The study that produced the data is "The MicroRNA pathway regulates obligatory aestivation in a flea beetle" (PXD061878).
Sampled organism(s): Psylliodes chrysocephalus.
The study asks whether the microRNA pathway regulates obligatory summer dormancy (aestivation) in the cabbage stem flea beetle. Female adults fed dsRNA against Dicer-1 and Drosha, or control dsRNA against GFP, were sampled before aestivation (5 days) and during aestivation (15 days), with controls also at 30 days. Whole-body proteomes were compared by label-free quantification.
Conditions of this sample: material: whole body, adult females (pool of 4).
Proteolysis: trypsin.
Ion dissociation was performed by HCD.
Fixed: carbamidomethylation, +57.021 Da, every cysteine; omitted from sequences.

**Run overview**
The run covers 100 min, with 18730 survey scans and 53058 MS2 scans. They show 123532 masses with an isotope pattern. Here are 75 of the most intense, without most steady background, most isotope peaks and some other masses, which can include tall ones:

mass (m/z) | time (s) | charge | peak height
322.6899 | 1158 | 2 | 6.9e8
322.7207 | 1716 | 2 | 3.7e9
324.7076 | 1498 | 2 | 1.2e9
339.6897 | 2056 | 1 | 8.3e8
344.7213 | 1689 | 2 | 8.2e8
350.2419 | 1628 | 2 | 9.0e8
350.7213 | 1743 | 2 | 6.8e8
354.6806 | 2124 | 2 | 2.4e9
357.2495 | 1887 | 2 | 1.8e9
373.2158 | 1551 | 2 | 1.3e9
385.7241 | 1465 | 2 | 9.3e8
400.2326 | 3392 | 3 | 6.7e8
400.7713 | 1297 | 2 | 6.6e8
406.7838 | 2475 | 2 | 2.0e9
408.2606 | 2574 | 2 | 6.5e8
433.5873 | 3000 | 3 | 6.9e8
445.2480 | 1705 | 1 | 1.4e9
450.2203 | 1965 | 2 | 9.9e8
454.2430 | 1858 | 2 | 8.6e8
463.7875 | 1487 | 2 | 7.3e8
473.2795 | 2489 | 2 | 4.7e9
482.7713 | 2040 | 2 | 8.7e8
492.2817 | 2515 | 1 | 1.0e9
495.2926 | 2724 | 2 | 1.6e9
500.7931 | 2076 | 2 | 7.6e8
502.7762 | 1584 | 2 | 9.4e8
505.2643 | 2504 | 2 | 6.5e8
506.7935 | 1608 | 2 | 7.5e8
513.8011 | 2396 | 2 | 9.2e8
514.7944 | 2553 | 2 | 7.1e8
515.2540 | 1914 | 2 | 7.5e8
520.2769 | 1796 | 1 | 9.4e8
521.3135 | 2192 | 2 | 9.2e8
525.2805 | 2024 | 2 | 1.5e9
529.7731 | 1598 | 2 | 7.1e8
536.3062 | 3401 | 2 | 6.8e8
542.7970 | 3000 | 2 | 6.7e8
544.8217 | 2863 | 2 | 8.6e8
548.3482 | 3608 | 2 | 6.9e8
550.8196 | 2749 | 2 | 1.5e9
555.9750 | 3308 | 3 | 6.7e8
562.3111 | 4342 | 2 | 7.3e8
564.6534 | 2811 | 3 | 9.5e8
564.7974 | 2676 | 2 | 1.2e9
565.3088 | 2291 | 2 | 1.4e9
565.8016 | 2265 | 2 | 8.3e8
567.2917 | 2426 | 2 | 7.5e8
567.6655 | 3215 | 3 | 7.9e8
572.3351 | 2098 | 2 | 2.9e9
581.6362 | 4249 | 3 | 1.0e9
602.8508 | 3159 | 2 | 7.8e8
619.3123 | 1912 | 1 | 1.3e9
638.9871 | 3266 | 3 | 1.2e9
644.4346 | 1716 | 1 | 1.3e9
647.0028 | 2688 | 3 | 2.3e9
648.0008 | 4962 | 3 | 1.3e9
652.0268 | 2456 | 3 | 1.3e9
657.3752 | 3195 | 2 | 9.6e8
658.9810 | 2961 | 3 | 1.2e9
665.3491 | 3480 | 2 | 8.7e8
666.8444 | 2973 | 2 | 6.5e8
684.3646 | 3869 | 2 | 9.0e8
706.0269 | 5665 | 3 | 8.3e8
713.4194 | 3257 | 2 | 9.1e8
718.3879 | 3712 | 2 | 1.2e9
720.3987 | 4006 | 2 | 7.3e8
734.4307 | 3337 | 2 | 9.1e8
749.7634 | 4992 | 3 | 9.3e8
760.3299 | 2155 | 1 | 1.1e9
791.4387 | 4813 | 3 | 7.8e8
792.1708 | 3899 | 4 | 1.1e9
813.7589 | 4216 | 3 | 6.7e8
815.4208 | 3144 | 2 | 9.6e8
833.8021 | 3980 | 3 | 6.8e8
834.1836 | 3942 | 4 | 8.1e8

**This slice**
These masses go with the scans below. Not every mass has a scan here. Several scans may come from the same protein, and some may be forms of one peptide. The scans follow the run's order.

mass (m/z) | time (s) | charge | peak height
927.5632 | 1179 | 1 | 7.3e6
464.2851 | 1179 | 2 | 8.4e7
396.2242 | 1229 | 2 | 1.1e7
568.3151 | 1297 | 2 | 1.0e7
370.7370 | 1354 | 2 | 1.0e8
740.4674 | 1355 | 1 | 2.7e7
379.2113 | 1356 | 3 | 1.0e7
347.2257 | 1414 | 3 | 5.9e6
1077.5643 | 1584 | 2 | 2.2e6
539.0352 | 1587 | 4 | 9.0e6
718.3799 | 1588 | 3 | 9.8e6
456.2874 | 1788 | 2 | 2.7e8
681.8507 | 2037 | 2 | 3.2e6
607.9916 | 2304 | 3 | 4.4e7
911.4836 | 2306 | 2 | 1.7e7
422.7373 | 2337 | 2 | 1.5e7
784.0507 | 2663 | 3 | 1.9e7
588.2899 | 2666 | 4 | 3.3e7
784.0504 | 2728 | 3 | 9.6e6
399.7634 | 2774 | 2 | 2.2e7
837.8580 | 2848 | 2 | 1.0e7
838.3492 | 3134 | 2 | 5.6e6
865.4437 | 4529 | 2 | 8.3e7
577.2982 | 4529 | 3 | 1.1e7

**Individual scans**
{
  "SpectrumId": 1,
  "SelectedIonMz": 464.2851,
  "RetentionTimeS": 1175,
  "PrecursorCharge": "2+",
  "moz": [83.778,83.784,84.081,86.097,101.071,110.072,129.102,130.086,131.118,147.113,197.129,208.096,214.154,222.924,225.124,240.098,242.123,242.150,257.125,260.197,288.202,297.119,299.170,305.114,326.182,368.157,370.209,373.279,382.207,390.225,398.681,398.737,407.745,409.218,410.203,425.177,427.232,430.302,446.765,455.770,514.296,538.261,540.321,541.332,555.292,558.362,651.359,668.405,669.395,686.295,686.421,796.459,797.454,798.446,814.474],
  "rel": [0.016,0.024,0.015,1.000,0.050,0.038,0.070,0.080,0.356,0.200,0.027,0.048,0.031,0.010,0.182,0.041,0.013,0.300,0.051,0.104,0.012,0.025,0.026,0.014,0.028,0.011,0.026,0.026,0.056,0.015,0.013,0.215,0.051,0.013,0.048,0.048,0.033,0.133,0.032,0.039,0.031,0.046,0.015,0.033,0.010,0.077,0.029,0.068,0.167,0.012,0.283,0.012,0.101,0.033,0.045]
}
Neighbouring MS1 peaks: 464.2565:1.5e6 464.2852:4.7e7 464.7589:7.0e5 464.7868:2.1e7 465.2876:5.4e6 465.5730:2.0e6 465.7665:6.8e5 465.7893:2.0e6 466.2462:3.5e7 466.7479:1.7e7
Top candidate: LQQQGLIK, almost certain, 99%
Source protein: NADP-dependent oxidoreductase domain-containing protein (PSYICH_LOCUS5853, A0A9P0GD85)
Interpreted peaks:
84.081  immonium K-NH3
86.097  immonium L/I
101.071  immonium Q
129.102  y1-H2O
130.086  y1-NH3
147.113  y1
214.154  a2
225.124  b2-NH3
242.150  b2
257.125  QQ internal
260.197  y2
299.170  QGL internal
370.209  b3
373.279  y3
407.745  y7²⁺
427.232  QQGL internal
430.302  y4
455.770  precursor-NH3²⁺
538.261  b5-NH3
541.332  y5-NH3
555.292  b5
558.362  y5
669.395  y6-NH3
686.421  y6
797.454  y7-NH3
814.474  y7

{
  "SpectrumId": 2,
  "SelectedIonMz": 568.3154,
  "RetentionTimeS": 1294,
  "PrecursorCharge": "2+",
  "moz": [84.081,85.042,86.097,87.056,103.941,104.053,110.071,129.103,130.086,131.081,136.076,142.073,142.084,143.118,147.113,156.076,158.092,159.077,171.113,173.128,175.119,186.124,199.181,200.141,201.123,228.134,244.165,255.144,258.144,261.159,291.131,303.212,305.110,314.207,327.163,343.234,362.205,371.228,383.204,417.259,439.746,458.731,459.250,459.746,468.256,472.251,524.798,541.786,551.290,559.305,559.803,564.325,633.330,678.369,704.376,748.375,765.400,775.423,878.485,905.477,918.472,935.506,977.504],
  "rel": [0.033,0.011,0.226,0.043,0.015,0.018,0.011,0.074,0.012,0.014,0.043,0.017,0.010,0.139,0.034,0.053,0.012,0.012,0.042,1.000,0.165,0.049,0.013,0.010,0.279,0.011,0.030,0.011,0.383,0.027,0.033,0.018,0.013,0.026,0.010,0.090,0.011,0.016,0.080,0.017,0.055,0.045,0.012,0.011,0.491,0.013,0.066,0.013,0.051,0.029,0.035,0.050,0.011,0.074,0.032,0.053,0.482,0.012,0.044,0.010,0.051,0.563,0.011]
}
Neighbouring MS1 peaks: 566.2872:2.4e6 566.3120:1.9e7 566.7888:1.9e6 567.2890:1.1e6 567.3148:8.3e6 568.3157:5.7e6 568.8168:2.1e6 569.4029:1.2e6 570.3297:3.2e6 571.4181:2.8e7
Top candidate: SIGISNFNKR, about even, 50%; else SIGLSNFNKR, about even, 50%
Mass alone cannot separate the I and L versions.
Source protein: NADP-dependent oxidoreductase domain-containing protein (PSYICH_LOCUS5853, A0A9P0GD85)
Interpreted peaks (best match):
84.081  immonium K-NH3
86.097  immonium L/I
87.056  immonium N
143.118  IG-CO internal
158.092  y1-NH3
171.113  IG internal
173.128  a2
175.119  y1
201.123  b2
258.144  b3
303.212  y2
343.234  a4
371.228  b4
383.204  y6²⁺
417.259  y3
439.746  y7²⁺
459.250  y8-H2O²⁺
459.746  y8-NH3²⁺
468.256  y8²⁺
472.251  b9-H2O²⁺
524.798  y9²⁺
559.305  precursor-H2O²⁺
559.803  precursor-NH3²⁺
564.325  y4
678.369  y5
748.375  y6-NH3
765.400  y6
878.485  y7
918.472  y8-NH3
935.506  y8

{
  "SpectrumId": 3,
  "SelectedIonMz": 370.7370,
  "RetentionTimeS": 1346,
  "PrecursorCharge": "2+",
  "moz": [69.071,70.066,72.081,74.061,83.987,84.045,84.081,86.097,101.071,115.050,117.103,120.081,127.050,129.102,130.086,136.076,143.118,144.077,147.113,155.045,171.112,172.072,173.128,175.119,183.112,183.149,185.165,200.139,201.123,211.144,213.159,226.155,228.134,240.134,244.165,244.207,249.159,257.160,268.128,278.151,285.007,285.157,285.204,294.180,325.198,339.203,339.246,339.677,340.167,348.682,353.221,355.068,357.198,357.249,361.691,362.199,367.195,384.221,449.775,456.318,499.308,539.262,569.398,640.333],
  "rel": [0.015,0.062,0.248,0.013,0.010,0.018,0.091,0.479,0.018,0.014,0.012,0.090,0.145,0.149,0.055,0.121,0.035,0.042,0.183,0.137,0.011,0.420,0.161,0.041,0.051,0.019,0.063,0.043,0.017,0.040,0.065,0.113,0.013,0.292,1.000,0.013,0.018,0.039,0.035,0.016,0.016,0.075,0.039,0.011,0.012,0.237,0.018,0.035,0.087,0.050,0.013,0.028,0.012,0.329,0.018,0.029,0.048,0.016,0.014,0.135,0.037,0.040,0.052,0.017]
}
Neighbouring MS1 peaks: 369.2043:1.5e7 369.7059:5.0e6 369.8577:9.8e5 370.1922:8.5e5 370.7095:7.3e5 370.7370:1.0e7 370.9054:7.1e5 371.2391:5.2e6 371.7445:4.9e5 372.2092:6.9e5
Top candidate: GNIVIPK, almost certain, 98%
Source protein: NADP-dependent oxidoreductase domain-containing protein (PSYICH_LOCUS5853, A0A9P0GD85)
Interpreted peaks:
70.066  immonium P
72.081  immonium V
84.081  immonium K-NH3
86.097  immonium L/I
129.102  y1-H2O
130.086  y1-NH3
144.077  a2
147.113  y1
155.045  b2-NH3
172.072  b2
183.149  IP-CO internal
185.165  IV-CO internal
200.139  NI-CO internal
211.144  IP internal
213.159  IV internal
226.155  y2-H2O
228.134  NI internal
244.165  y2
257.160  a3
268.128  b3-NH3
285.157  b3
285.204  y5²⁺
357.249  y3
367.195  b4-NH3
384.221  b4
456.318  y4
569.398  y5

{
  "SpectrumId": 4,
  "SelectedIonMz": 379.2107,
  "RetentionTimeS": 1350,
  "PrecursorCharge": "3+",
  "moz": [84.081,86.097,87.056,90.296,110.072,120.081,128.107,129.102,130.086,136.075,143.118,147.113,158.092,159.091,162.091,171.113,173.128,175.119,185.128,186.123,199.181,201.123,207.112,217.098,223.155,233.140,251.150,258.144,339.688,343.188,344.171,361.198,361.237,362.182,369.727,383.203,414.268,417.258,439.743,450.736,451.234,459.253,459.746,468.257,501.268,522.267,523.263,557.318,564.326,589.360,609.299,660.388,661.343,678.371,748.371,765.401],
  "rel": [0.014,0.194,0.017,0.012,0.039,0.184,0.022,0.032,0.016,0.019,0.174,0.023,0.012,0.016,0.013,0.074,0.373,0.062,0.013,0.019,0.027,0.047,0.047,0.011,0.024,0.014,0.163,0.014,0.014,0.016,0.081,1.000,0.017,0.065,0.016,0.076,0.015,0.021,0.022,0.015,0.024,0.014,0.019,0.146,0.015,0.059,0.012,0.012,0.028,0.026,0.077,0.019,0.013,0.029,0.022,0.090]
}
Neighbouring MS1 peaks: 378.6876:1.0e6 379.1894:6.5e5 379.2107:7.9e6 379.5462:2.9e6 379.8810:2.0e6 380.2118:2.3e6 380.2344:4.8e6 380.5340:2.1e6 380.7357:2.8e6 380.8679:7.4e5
Top candidate: SIGISNFNKR, about even, 50%; else SIGLSNFNKR, about even, 50%
Mass alone cannot separate the I and L versions.
Source protein: NADP-dependent oxidoreductase domain-containing protein (PSYICH_LOCUS5853, A0A9P0GD85)
Interpreted peaks (best match):
84.081  immonium K-NH3
86.097  immonium L/I
87.056  immonium N
120.081  immonium F
158.092  y1-NH3
173.128  a2
175.119  y1
201.123  b2
258.144  b3
339.688  y5²⁺
383.203  y6²⁺
417.258  y3
439.743  y7²⁺
459.253  y8-H2O²⁺
459.746  y8-NH3²⁺
468.257  y8²⁺
564.326  y4
661.343  y5-NH3
678.371  y5
748.371  y6-NH3
765.401  y6

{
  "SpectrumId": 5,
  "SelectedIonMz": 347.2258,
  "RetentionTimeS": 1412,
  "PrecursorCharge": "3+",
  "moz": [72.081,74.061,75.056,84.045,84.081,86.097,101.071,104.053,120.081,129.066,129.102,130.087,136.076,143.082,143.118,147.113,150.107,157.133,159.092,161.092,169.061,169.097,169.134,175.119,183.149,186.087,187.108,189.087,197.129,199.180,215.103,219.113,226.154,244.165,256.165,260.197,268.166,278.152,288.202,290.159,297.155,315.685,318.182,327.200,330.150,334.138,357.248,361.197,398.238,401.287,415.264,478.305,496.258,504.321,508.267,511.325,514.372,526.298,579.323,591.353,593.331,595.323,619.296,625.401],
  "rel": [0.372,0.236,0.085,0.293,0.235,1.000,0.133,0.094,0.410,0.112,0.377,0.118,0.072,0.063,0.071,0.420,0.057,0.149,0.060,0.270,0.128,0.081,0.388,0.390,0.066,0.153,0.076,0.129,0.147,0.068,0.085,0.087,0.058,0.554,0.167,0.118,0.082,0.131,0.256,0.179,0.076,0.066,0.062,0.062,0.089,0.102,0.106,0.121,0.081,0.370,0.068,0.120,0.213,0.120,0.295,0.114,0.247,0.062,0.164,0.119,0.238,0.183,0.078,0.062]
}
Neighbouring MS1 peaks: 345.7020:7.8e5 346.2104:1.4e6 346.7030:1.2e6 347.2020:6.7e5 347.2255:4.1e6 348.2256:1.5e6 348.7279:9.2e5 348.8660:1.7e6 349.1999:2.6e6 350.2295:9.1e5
Top candidate: KTPAQIILR, about even, 50%; else KTPAQILLR, about even, 50%
Mass alone cannot separate the I and L versions.
Source protein: NADP-dependent oxidoreductase domain-containing protein (PSYICH_LOCUS5853, A0A9P0GD85)
Interpreted peaks (best match):
74.061  immonium T
84.045  immonium Q-NH3
84.081  immonium K-NH3
86.097  immonium L/I
101.071  immonium Q
175.119  y1
288.202  y2
297.155  PAQ internal
327.200  b3
398.238  b4
401.287  y3
514.372  y4
526.298  b5
625.401  y5-NH3

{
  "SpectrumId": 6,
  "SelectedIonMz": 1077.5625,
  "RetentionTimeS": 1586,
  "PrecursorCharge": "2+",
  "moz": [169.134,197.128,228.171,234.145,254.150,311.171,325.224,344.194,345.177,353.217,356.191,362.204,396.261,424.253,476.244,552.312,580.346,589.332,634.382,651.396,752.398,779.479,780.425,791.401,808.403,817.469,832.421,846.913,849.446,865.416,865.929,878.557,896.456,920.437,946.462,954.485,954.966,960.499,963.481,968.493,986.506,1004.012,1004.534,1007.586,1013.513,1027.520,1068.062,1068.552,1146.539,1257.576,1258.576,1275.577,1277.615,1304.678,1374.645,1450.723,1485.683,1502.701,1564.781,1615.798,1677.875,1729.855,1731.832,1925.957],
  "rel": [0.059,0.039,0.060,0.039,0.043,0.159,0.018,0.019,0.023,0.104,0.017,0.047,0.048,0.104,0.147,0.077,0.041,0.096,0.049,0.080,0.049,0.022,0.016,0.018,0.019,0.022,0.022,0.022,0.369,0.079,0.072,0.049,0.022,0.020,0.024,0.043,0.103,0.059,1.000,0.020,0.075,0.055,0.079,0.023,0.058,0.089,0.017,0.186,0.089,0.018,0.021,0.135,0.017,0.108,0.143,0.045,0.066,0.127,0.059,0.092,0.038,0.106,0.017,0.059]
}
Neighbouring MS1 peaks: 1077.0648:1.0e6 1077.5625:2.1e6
Top candidate: VKPVNLQVECHPYLNQSK at M+1, almost certain, 99%
Source protein: NADP-dependent oxidoreductase domain-containing protein (PSYICH_LOCUS5853, A0A9P0GD85)
Interpreted peaks:
169.134  PV-CO internal
197.128  PV internal
228.171  b2
234.145  y2
311.171  PVN internal
325.224  b3
344.194  y3-H2O
345.177  y3-NH3
356.191  NLQ internal
362.204  y3
424.253  PVNL internal
476.244  y4
552.312  PVNLQ internal
589.332  y5
752.398  y6
779.479  b7
808.403  y13²⁺
832.421  y7-NH3
849.446  y7
865.416  y14²⁺
878.557  b8
896.456  b15²⁺
954.485  y16-H2O²⁺
954.966  y16-NH3²⁺
960.499  b16²⁺
963.481  y16²⁺
968.493  y8-H2O
986.506  y8
1004.012  b17²⁺
1007.586  b9
1027.520  y17²⁺
1068.062  precursor-H2O²⁺
1068.552  precursor-NH3²⁺
1146.539  y9
1257.576  y10-H2O
1258.576  y10-H2O isotope
1275.577  y10
1304.678  b11
1374.645  y11
1485.683  y12-NH3
1502.701  y12
1564.781  b13
1615.798  y13
1677.875  b14
1729.855  y14
1925.957  y16

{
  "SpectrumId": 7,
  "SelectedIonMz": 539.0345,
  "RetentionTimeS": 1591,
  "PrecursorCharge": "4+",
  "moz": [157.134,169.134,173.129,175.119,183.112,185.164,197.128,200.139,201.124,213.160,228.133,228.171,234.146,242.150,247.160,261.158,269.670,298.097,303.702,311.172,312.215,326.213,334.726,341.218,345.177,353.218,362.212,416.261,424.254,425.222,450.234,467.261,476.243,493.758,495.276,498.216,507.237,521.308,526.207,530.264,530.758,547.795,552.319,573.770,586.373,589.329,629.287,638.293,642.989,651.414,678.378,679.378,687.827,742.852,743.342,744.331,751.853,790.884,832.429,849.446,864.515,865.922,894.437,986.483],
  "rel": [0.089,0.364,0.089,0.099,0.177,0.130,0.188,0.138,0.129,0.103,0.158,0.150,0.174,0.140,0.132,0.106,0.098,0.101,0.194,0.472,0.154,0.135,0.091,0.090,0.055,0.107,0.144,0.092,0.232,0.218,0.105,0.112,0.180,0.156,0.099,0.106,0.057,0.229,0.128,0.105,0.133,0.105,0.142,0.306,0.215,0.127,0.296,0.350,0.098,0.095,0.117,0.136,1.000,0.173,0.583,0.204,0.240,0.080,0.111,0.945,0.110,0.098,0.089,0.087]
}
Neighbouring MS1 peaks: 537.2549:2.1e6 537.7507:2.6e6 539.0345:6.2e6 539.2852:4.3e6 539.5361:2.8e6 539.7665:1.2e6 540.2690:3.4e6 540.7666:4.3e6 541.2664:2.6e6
Top candidate: VKPVNLQVECHPYLNQSK, almost certain, 99%
Source protein: NADP-dependent oxidoreductase domain-containing protein (PSYICH_LOCUS5853, A0A9P0GD85)
Interpreted peaks:
169.134  PV-CO internal
197.128  PV internal
200.139  NL-CO internal
228.133  NL internal
228.171  b2
234.146  y2
242.150  LQ internal
261.158  b5-NH3²⁺
269.670  b5²⁺
298.097  CH internal
311.172  PVN internal
326.213  b6²⁺
341.218  LQV internal
345.177  y3-NH3
424.254  PVNL internal
425.222  y7²⁺
476.243  y4
493.758  y8²⁺
521.308  b5-NH3
526.207  VECH internal
573.770  y9²⁺
589.329  y5
629.287  y10-H2O²⁺
638.293  y10²⁺
651.414  b6
687.827  y11²⁺
742.852  y12-H2O²⁺
743.342  y12-NH3²⁺
751.853  y12²⁺
832.429  y7-NH3
849.446  y7

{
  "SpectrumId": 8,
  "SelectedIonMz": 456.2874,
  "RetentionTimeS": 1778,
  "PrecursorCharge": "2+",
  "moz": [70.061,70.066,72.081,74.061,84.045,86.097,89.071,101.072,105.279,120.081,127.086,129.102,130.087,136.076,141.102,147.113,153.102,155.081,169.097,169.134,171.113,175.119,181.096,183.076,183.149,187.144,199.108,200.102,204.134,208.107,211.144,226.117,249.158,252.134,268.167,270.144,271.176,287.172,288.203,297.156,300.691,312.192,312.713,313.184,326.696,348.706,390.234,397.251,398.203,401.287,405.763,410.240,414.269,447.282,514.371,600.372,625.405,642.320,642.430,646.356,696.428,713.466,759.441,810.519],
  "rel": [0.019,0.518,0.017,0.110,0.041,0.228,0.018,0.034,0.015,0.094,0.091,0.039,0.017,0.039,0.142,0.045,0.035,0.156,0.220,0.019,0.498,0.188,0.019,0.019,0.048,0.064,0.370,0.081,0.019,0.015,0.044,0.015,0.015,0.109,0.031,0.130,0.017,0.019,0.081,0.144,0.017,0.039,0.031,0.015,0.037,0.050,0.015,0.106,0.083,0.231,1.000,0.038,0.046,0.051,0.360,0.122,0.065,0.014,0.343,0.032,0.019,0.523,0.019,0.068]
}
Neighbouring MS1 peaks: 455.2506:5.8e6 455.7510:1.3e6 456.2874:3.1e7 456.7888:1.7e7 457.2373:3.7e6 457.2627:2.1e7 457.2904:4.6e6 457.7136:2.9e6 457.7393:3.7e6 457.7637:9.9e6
Top candidate: TPAQIILR, about even, 50%; else TPAQILLR, about even, 50%
Mass alone cannot separate the I and L versions.
Source protein: NADP-dependent oxidoreductase domain-containing protein (PSYICH_LOCUS5853, A0A9P0GD85)
Interpreted peaks (best match):
70.066  immonium P
74.061  a1
84.045  immonium Q-NH3
86.097  immonium L/I
101.072  immonium Q
141.102  PA-CO internal
169.097  PA internal
171.113  a2
175.119  y1
181.096  b2-H2O
199.108  b2
200.102  AQ internal
252.134  b3-H2O
270.144  b3
271.176  y2-NH3
288.203  y2
297.156  PAQ internal
313.184  AQI internal
397.251  y7-NH3²⁺
398.203  b4
401.287  y3
405.763  y7²⁺
410.240  PAQI internal
447.282  precursor-H2O²⁺
514.371  y4
625.405  y5-NH3
642.430  y5
713.466  y6
810.519  y7

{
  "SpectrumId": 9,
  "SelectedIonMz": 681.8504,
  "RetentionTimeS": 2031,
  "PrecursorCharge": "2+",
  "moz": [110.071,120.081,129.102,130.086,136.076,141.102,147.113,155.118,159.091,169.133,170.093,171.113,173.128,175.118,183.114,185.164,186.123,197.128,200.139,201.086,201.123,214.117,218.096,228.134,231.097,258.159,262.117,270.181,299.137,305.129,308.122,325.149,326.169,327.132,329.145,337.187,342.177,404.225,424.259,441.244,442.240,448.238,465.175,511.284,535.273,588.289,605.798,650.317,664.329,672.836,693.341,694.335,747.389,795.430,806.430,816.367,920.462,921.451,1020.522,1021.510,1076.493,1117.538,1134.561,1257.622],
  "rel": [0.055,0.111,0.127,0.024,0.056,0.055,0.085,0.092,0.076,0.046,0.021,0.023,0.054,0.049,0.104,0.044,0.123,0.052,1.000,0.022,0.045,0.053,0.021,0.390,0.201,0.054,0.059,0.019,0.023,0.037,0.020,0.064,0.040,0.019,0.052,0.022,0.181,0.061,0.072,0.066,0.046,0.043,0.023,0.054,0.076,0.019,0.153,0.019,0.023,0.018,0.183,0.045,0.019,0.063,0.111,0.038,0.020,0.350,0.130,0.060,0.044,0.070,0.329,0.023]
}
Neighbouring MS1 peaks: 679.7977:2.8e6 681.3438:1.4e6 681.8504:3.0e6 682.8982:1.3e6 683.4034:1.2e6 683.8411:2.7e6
Top candidate: NINVDISASSVDK at M+1, almost certain, 99%
Source protein: Ig-like domain-containing protein (PSYICH_LOCUS3602, A0A9P0CGF5)
Interpreted peaks:
129.102  y1-H2O
130.086  y1-NH3
147.113  y1
173.128  IS-CO internal
183.114  IS-H2O internal
186.123  NV-CO internal
200.139  a2
201.123  IS internal
214.117  NV internal
228.134  b2
325.149  b3-NH3
329.145  NVD internal
342.177  b3
441.244  b4
448.238  y4
535.273  y5
672.836  precursor-NH3²⁺
693.341  y7
806.430  y8
921.451  y9
1020.522  y10
1117.538  y11-NH3
1134.561  y11

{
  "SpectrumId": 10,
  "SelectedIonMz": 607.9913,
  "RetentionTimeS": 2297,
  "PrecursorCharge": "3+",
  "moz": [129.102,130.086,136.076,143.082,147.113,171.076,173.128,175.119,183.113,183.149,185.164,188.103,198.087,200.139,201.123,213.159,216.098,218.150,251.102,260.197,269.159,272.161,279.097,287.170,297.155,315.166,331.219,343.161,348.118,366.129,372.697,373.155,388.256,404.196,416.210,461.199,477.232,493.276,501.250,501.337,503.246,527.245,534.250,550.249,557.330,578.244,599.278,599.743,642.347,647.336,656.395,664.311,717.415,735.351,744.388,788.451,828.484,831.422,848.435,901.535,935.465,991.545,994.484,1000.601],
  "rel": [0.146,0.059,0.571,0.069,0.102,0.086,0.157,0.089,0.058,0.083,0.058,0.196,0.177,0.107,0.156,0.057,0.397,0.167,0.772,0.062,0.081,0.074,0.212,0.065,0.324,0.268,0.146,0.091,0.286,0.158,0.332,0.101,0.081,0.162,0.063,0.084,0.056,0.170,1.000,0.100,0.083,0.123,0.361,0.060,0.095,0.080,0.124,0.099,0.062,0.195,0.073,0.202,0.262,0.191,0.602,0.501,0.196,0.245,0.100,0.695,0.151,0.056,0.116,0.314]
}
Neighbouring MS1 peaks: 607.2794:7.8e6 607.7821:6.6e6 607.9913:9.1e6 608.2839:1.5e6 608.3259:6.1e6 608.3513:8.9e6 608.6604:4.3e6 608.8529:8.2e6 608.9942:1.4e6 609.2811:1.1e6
Top candidate: SKDIIVTAYSPLGSGDAK, almost certain, 99%
Source protein: NADP-dependent oxidoreductase domain-containing protein (PSYICH_LOCUS5853, A0A9P0GD85)
Interpreted peaks:
129.102  y1-H2O
130.086  y1-NH3
136.076  immonium Y
147.113  y1
200.139  y2-H2O
201.123  y2-NH3
218.150  y2
272.161  VTA internal
315.166  y3-H2O
372.697  y8²⁺
416.210  y9²⁺
477.232  y5
527.245  PLGSGD internal
534.250  y6
557.330  b5
647.336  y7
656.395  b6
744.388  y8
828.484  b8
831.422  y9
991.545  b9
994.484  y10
Probably co-isolated: DYSLAYPPCK (2+), giving b2 279.097, b3 366.129, y3 404.196, y4 501.250, b5 550.249, y5 664.311, y6 735.351, y7 848.435, y8 935.465

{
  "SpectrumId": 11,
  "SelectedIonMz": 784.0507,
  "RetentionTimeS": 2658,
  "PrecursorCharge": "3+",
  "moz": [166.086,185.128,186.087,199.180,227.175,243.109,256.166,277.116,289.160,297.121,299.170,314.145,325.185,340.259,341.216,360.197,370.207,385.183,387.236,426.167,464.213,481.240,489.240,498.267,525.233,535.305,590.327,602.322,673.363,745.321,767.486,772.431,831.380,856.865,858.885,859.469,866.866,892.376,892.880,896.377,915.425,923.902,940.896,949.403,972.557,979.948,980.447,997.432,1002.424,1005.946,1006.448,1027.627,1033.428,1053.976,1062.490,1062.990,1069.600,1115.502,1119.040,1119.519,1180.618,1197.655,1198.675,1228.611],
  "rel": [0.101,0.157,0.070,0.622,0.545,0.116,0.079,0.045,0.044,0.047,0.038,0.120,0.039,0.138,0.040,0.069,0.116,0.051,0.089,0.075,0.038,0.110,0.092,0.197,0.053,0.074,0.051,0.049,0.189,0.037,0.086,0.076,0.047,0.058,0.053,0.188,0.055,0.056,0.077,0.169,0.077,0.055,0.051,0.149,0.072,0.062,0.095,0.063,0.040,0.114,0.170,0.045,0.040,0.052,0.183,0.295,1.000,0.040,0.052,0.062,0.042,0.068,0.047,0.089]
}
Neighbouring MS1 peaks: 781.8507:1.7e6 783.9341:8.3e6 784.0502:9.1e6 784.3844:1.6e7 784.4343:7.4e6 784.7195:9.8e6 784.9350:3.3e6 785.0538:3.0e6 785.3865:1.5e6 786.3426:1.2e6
Top candidate: ILLLNAGYGHQHHPFQNDEF, highly likely, 90%
Source protein: NADP-dependent oxidoreductase domain-containing protein (PSYICH_LOCUS5853, A0A9P0GD85)
Interpreted peaks:
166.086  y1
199.180  a2
227.175  b2
243.109  NAG internal
277.116  y2-H2O
299.170  LNA internal
340.259  b3
341.216  LLN internal
856.865  y14²⁺
892.376  y15²⁺
892.880  y15²⁺ isotope
896.377  y7
940.896  y16-NH3²⁺
949.403  y16²⁺
997.432  y17-NH3²⁺
1005.946  y17²⁺
1006.448  y17²⁺ isotope
1033.428  y8
1053.976  y18-NH3²⁺
1062.490  y18²⁺
1062.990  y18²⁺ isotope

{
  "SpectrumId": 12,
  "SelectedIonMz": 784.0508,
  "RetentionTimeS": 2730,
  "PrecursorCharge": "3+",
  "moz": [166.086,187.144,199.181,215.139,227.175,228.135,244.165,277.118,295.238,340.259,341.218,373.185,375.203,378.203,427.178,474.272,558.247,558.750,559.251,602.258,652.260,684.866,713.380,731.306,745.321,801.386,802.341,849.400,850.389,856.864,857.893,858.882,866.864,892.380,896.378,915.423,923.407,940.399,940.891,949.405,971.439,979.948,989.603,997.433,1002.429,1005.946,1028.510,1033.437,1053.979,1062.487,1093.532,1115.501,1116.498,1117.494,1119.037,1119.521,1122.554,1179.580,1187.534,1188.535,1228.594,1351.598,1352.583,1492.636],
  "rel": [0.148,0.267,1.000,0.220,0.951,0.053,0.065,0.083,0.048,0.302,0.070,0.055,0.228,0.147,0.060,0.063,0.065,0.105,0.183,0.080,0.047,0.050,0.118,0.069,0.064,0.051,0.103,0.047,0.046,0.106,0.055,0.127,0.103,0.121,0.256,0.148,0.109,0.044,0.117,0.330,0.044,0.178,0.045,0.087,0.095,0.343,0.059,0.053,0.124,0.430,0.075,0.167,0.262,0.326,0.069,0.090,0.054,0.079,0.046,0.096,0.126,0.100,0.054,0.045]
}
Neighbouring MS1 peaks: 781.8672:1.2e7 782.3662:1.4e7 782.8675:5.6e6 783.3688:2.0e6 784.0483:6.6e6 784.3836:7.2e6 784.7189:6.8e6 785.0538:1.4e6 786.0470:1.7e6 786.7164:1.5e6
The same precursor as scan 11. Recurring here: that scan's y1, y7, y8, y14²⁺, y15²⁺, y16²⁺, y17²⁺ and y18²⁺.
Top candidate: ILLLNAGYGHQHHPFQNDEF, almost certain, 99%
Source protein: NADP-dependent oxidoreductase domain-containing protein (PSYICH_LOCUS5853, A0A9P0GD85)
Interpreted peaks:
166.086  y1
199.181  a2
227.175  b2
228.135  LN internal
277.118  y2-H2O
340.259  b3
341.218  LLN internal
373.185  PFQ internal
602.258  PFQND internal
652.260  y5
856.864  y14²⁺
892.380  y15²⁺
896.378  y7
940.399  y16-H2O²⁺
940.891  y16-NH3²⁺
949.405  y16²⁺
997.433  y17-NH3²⁺
1005.946  y17²⁺
1028.510  b18²⁺
1033.437  y8
1053.979  y18-NH3²⁺
1062.487  y18²⁺
1119.037  y19²⁺
1492.636  y12

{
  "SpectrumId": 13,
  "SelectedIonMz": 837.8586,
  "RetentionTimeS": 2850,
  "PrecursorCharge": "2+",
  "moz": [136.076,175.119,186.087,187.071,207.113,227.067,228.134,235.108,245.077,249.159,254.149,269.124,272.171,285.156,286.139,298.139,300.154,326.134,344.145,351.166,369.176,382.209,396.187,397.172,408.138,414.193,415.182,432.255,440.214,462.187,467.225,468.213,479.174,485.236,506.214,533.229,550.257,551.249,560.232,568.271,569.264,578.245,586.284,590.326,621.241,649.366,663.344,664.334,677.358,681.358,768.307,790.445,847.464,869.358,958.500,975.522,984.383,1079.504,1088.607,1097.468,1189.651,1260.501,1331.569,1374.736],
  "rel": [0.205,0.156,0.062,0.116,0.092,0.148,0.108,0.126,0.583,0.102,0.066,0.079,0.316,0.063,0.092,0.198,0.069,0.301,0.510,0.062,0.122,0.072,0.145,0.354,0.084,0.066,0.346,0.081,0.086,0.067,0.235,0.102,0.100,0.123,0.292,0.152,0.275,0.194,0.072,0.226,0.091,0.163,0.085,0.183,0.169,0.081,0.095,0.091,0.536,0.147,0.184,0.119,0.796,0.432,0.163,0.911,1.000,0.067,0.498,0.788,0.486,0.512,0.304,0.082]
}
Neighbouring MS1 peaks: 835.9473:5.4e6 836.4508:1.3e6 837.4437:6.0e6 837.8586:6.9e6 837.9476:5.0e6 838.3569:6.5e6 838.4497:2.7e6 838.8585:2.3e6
Top candidate: EDVAYIDTFDCNGR, almost certain, 99%
Source protein: NADP-dependent oxidoreductase domain-containing protein (PSYICH_LOCUS5853, A0A9P0GD85)
Interpreted peaks:
136.076  immonium Y
175.119  y1
207.113  AY-CO internal
227.067  b2-H2O
235.108  AY internal
245.077  b2
286.139  DVA internal
326.134  b3-H2O
344.145  b3
397.172  b4-H2O
415.182  b4
479.174  DTFD internal
506.214  y4
560.232  b5-H2O
578.245  b5
621.241  y5
768.307  y6
869.358  y7
984.383  y8
1097.468  y9
1331.569  y11

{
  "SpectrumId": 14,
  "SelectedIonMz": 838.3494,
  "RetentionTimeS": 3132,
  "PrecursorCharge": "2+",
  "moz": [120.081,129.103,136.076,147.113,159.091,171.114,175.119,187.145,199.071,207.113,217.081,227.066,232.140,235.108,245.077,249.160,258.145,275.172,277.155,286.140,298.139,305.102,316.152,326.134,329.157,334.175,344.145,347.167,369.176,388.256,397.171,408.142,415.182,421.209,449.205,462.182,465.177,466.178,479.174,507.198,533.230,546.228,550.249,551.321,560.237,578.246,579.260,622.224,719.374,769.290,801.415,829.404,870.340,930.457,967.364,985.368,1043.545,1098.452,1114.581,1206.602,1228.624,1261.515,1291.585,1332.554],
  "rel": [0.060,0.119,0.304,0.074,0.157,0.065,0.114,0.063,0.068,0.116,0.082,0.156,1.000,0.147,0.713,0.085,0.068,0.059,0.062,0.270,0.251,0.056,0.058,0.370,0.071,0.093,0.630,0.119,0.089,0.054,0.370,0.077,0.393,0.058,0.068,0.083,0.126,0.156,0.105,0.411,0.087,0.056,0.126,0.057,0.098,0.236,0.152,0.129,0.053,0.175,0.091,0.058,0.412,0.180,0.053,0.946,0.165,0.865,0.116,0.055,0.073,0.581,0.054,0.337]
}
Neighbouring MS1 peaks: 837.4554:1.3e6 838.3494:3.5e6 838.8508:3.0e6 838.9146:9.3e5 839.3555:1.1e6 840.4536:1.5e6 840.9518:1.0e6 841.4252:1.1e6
Compared with scan 13, this peptide measures about 0.98 Da heavier. Shared peaks include scan 13's b2, b3, b4, b5 and y1. Shifted by that mass: scan 13's y4 to 507.198, y5 to 622.224, y6 to 769.290, y7 to 870.340, y8 to 985.368.
Top candidate: EDVAYIDTFDCN[+0.9840]GR, almost certain, 99%
Source protein: NADP-dependent oxidoreductase domain-containing protein (PSYICH_LOCUS5853, A0A9P0GD85)
Interpreted peaks:
120.081  immonium F
136.076  immonium Y
171.114  VA internal
175.119  y1
207.113  AY-CO internal
217.081  a2
227.066  b2-H2O
232.140  y2
235.108  AY internal
245.077  b2
249.160  YI-CO internal
277.155  YI internal
286.140  DVA internal
316.152  a3
326.134  b3-H2O
329.157  y3-H2O
334.175  VAY internal
344.145  b3
347.167  y3
397.171  b4-H2O
415.182  b4
449.205  DVAY internal
479.174  DTFD internal
507.198  y4
550.249  a5
560.237  b5-H2O
578.246  b5
622.224  y5
769.290  y6
870.340  y7
967.364  y8-H2O
985.368  y8
1098.452  y9
1261.515  y10
1332.554  y11

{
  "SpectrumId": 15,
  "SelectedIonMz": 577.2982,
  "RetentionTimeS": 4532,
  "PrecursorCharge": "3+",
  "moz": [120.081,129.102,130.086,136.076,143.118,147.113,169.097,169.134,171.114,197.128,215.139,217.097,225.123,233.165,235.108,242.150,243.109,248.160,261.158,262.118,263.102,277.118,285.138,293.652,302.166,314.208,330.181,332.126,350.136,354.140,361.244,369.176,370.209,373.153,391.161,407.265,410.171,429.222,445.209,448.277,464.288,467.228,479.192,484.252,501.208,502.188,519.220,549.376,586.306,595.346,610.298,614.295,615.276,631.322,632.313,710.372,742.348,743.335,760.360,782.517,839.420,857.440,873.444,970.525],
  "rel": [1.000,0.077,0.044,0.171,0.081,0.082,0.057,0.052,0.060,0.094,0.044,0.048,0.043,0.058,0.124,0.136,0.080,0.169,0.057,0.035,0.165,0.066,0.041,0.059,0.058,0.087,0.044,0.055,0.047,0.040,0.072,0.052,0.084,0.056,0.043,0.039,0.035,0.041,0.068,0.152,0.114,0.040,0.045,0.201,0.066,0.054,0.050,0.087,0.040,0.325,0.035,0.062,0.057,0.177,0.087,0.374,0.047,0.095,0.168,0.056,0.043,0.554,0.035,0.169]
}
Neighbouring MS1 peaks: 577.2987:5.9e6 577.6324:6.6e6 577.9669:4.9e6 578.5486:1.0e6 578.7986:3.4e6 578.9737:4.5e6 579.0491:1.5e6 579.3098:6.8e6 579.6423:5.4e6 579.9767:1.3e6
Top candidate: LQQNFEIFDFSLTK, almost certain, 99%
Source protein: NADP-dependent oxidoreductase domain-containing protein (PSYICH_LOCUS5853, A0A9P0GD85)
Interpreted peaks:
120.081  immonium F
129.102  y1-H2O
130.086  y1-NH3
147.113  y1
197.128  LT-H2O internal
215.139  LT internal
217.097  FS-H2O internal
225.123  b2-NH3
233.165  IF-CO internal
235.108  FS internal
242.150  b2
243.109  QN internal
248.160  y2
261.158  IF internal
262.118  NF internal
263.102  FD internal
277.118  FE internal
332.126  DFS-H2O internal
350.136  DFS internal
361.244  y3
370.209  b3
373.153  NFE-H2O internal
391.161  NFE internal
410.171  FDF internal
429.222  y7²⁺
448.277  y4
467.228  b4-NH3
484.252  b4
519.220  QNFE internal
595.346  y5
614.295  b5-NH3
631.322  b5
710.372  y6
742.348  b6-H2O
743.335  b6-NH3
760.360  b6
857.440  y7
873.444  b7
970.525  y8

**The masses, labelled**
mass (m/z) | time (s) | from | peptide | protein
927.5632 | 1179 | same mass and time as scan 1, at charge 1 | LQQQGLIK | NADP-dependent oxidoreductase domain-containing protein (A0A9P0GD85)
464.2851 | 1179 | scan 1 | LQQQGLIK | NADP-dependent oxidoreductase domain-containing protein (A0A9P0GD85)
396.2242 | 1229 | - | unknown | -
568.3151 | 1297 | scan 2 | SIGISNFNKR (I or L uncertain) | NADP-dependent oxidoreductase domain-containing protein (A0A9P0GD85)
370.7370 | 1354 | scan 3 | GNIVIPK | NADP-dependent oxidoreductase domain-containing protein (A0A9P0GD85)
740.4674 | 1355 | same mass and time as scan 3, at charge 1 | GNIVIPK | NADP-dependent oxidoreductase domain-containing protein (A0A9P0GD85)
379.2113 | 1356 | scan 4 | SIGISNFNKR (I or L uncertain) | NADP-dependent oxidoreductase domain-containing protein (A0A9P0GD85)
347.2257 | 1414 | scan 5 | KTPAQIILR (I or L uncertain) | NADP-dependent oxidoreductase domain-containing protein (A0A9P0GD85)
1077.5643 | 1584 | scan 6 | VKPVNLQVECHPYLNQSK at M+1 | NADP-dependent oxidoreductase domain-containing protein (A0A9P0GD85)
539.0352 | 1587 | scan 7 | VKPVNLQVECHPYLNQSK | NADP-dependent oxidoreductase domain-containing protein (A0A9P0GD85)
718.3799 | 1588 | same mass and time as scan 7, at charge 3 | VKPVNLQVECHPYLNQSK | NADP-dependent oxidoreductase domain-containing protein (A0A9P0GD85)
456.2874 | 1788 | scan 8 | TPAQIILR (I or L uncertain) | NADP-dependent oxidoreductase domain-containing protein (A0A9P0GD85)
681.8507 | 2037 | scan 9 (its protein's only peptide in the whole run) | NINVDISASSVDK at M+1 | Ig-like domain-containing protein (A0A9P0CGF5) (rests on one peptide)
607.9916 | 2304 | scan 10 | SKDIIVTAYSPLGSGDAK | NADP-dependent oxidoreductase domain-containing protein (A0A9P0GD85)
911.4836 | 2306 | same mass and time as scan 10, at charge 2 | SKDIIVTAYSPLGSGDAK | NADP-dependent oxidoreductase domain-containing protein (A0A9P0GD85)
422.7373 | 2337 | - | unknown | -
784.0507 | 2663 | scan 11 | ILLLNAGYGHQHHPFQNDEF | NADP-dependent oxidoreductase domain-containing protein (A0A9P0GD85)
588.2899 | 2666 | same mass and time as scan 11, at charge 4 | ILLLNAGYGHQHHPFQNDEF | NADP-dependent oxidoreductase domain-containing protein (A0A9P0GD85)
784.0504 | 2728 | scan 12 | ILLLNAGYGHQHHPFQNDEF | NADP-dependent oxidoreductase domain-containing protein (A0A9P0GD85)
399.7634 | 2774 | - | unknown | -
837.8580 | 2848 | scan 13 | EDVAYIDTFDCNGR | NADP-dependent oxidoreductase domain-containing protein (A0A9P0GD85)
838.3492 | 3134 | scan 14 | EDVAYIDTFDCN[+0.9840]GR | NADP-dependent oxidoreductase domain-containing protein (A0A9P0GD85)
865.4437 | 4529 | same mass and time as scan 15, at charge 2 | LQQNFEIFDFSLTK | NADP-dependent oxidoreductase domain-containing protein (A0A9P0GD85)
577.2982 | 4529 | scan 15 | LQQNFEIFDFSLTK | NADP-dependent oxidoreductase domain-containing protein (A0A9P0GD85)

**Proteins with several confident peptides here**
- Scans 1, 2, 3, 4, 5, 6, 7, 8, 10, 11, 12, 13, 14 and 15: 10 peptides of NADP-dependent oxidoreductase domain-containing protein (PSYICH_LOCUS5853, A0A9P0GD85). These scans cover residues 150-167, 178-195, 202-219, 235-243, 249-255 and 262-309 of its 309 residues.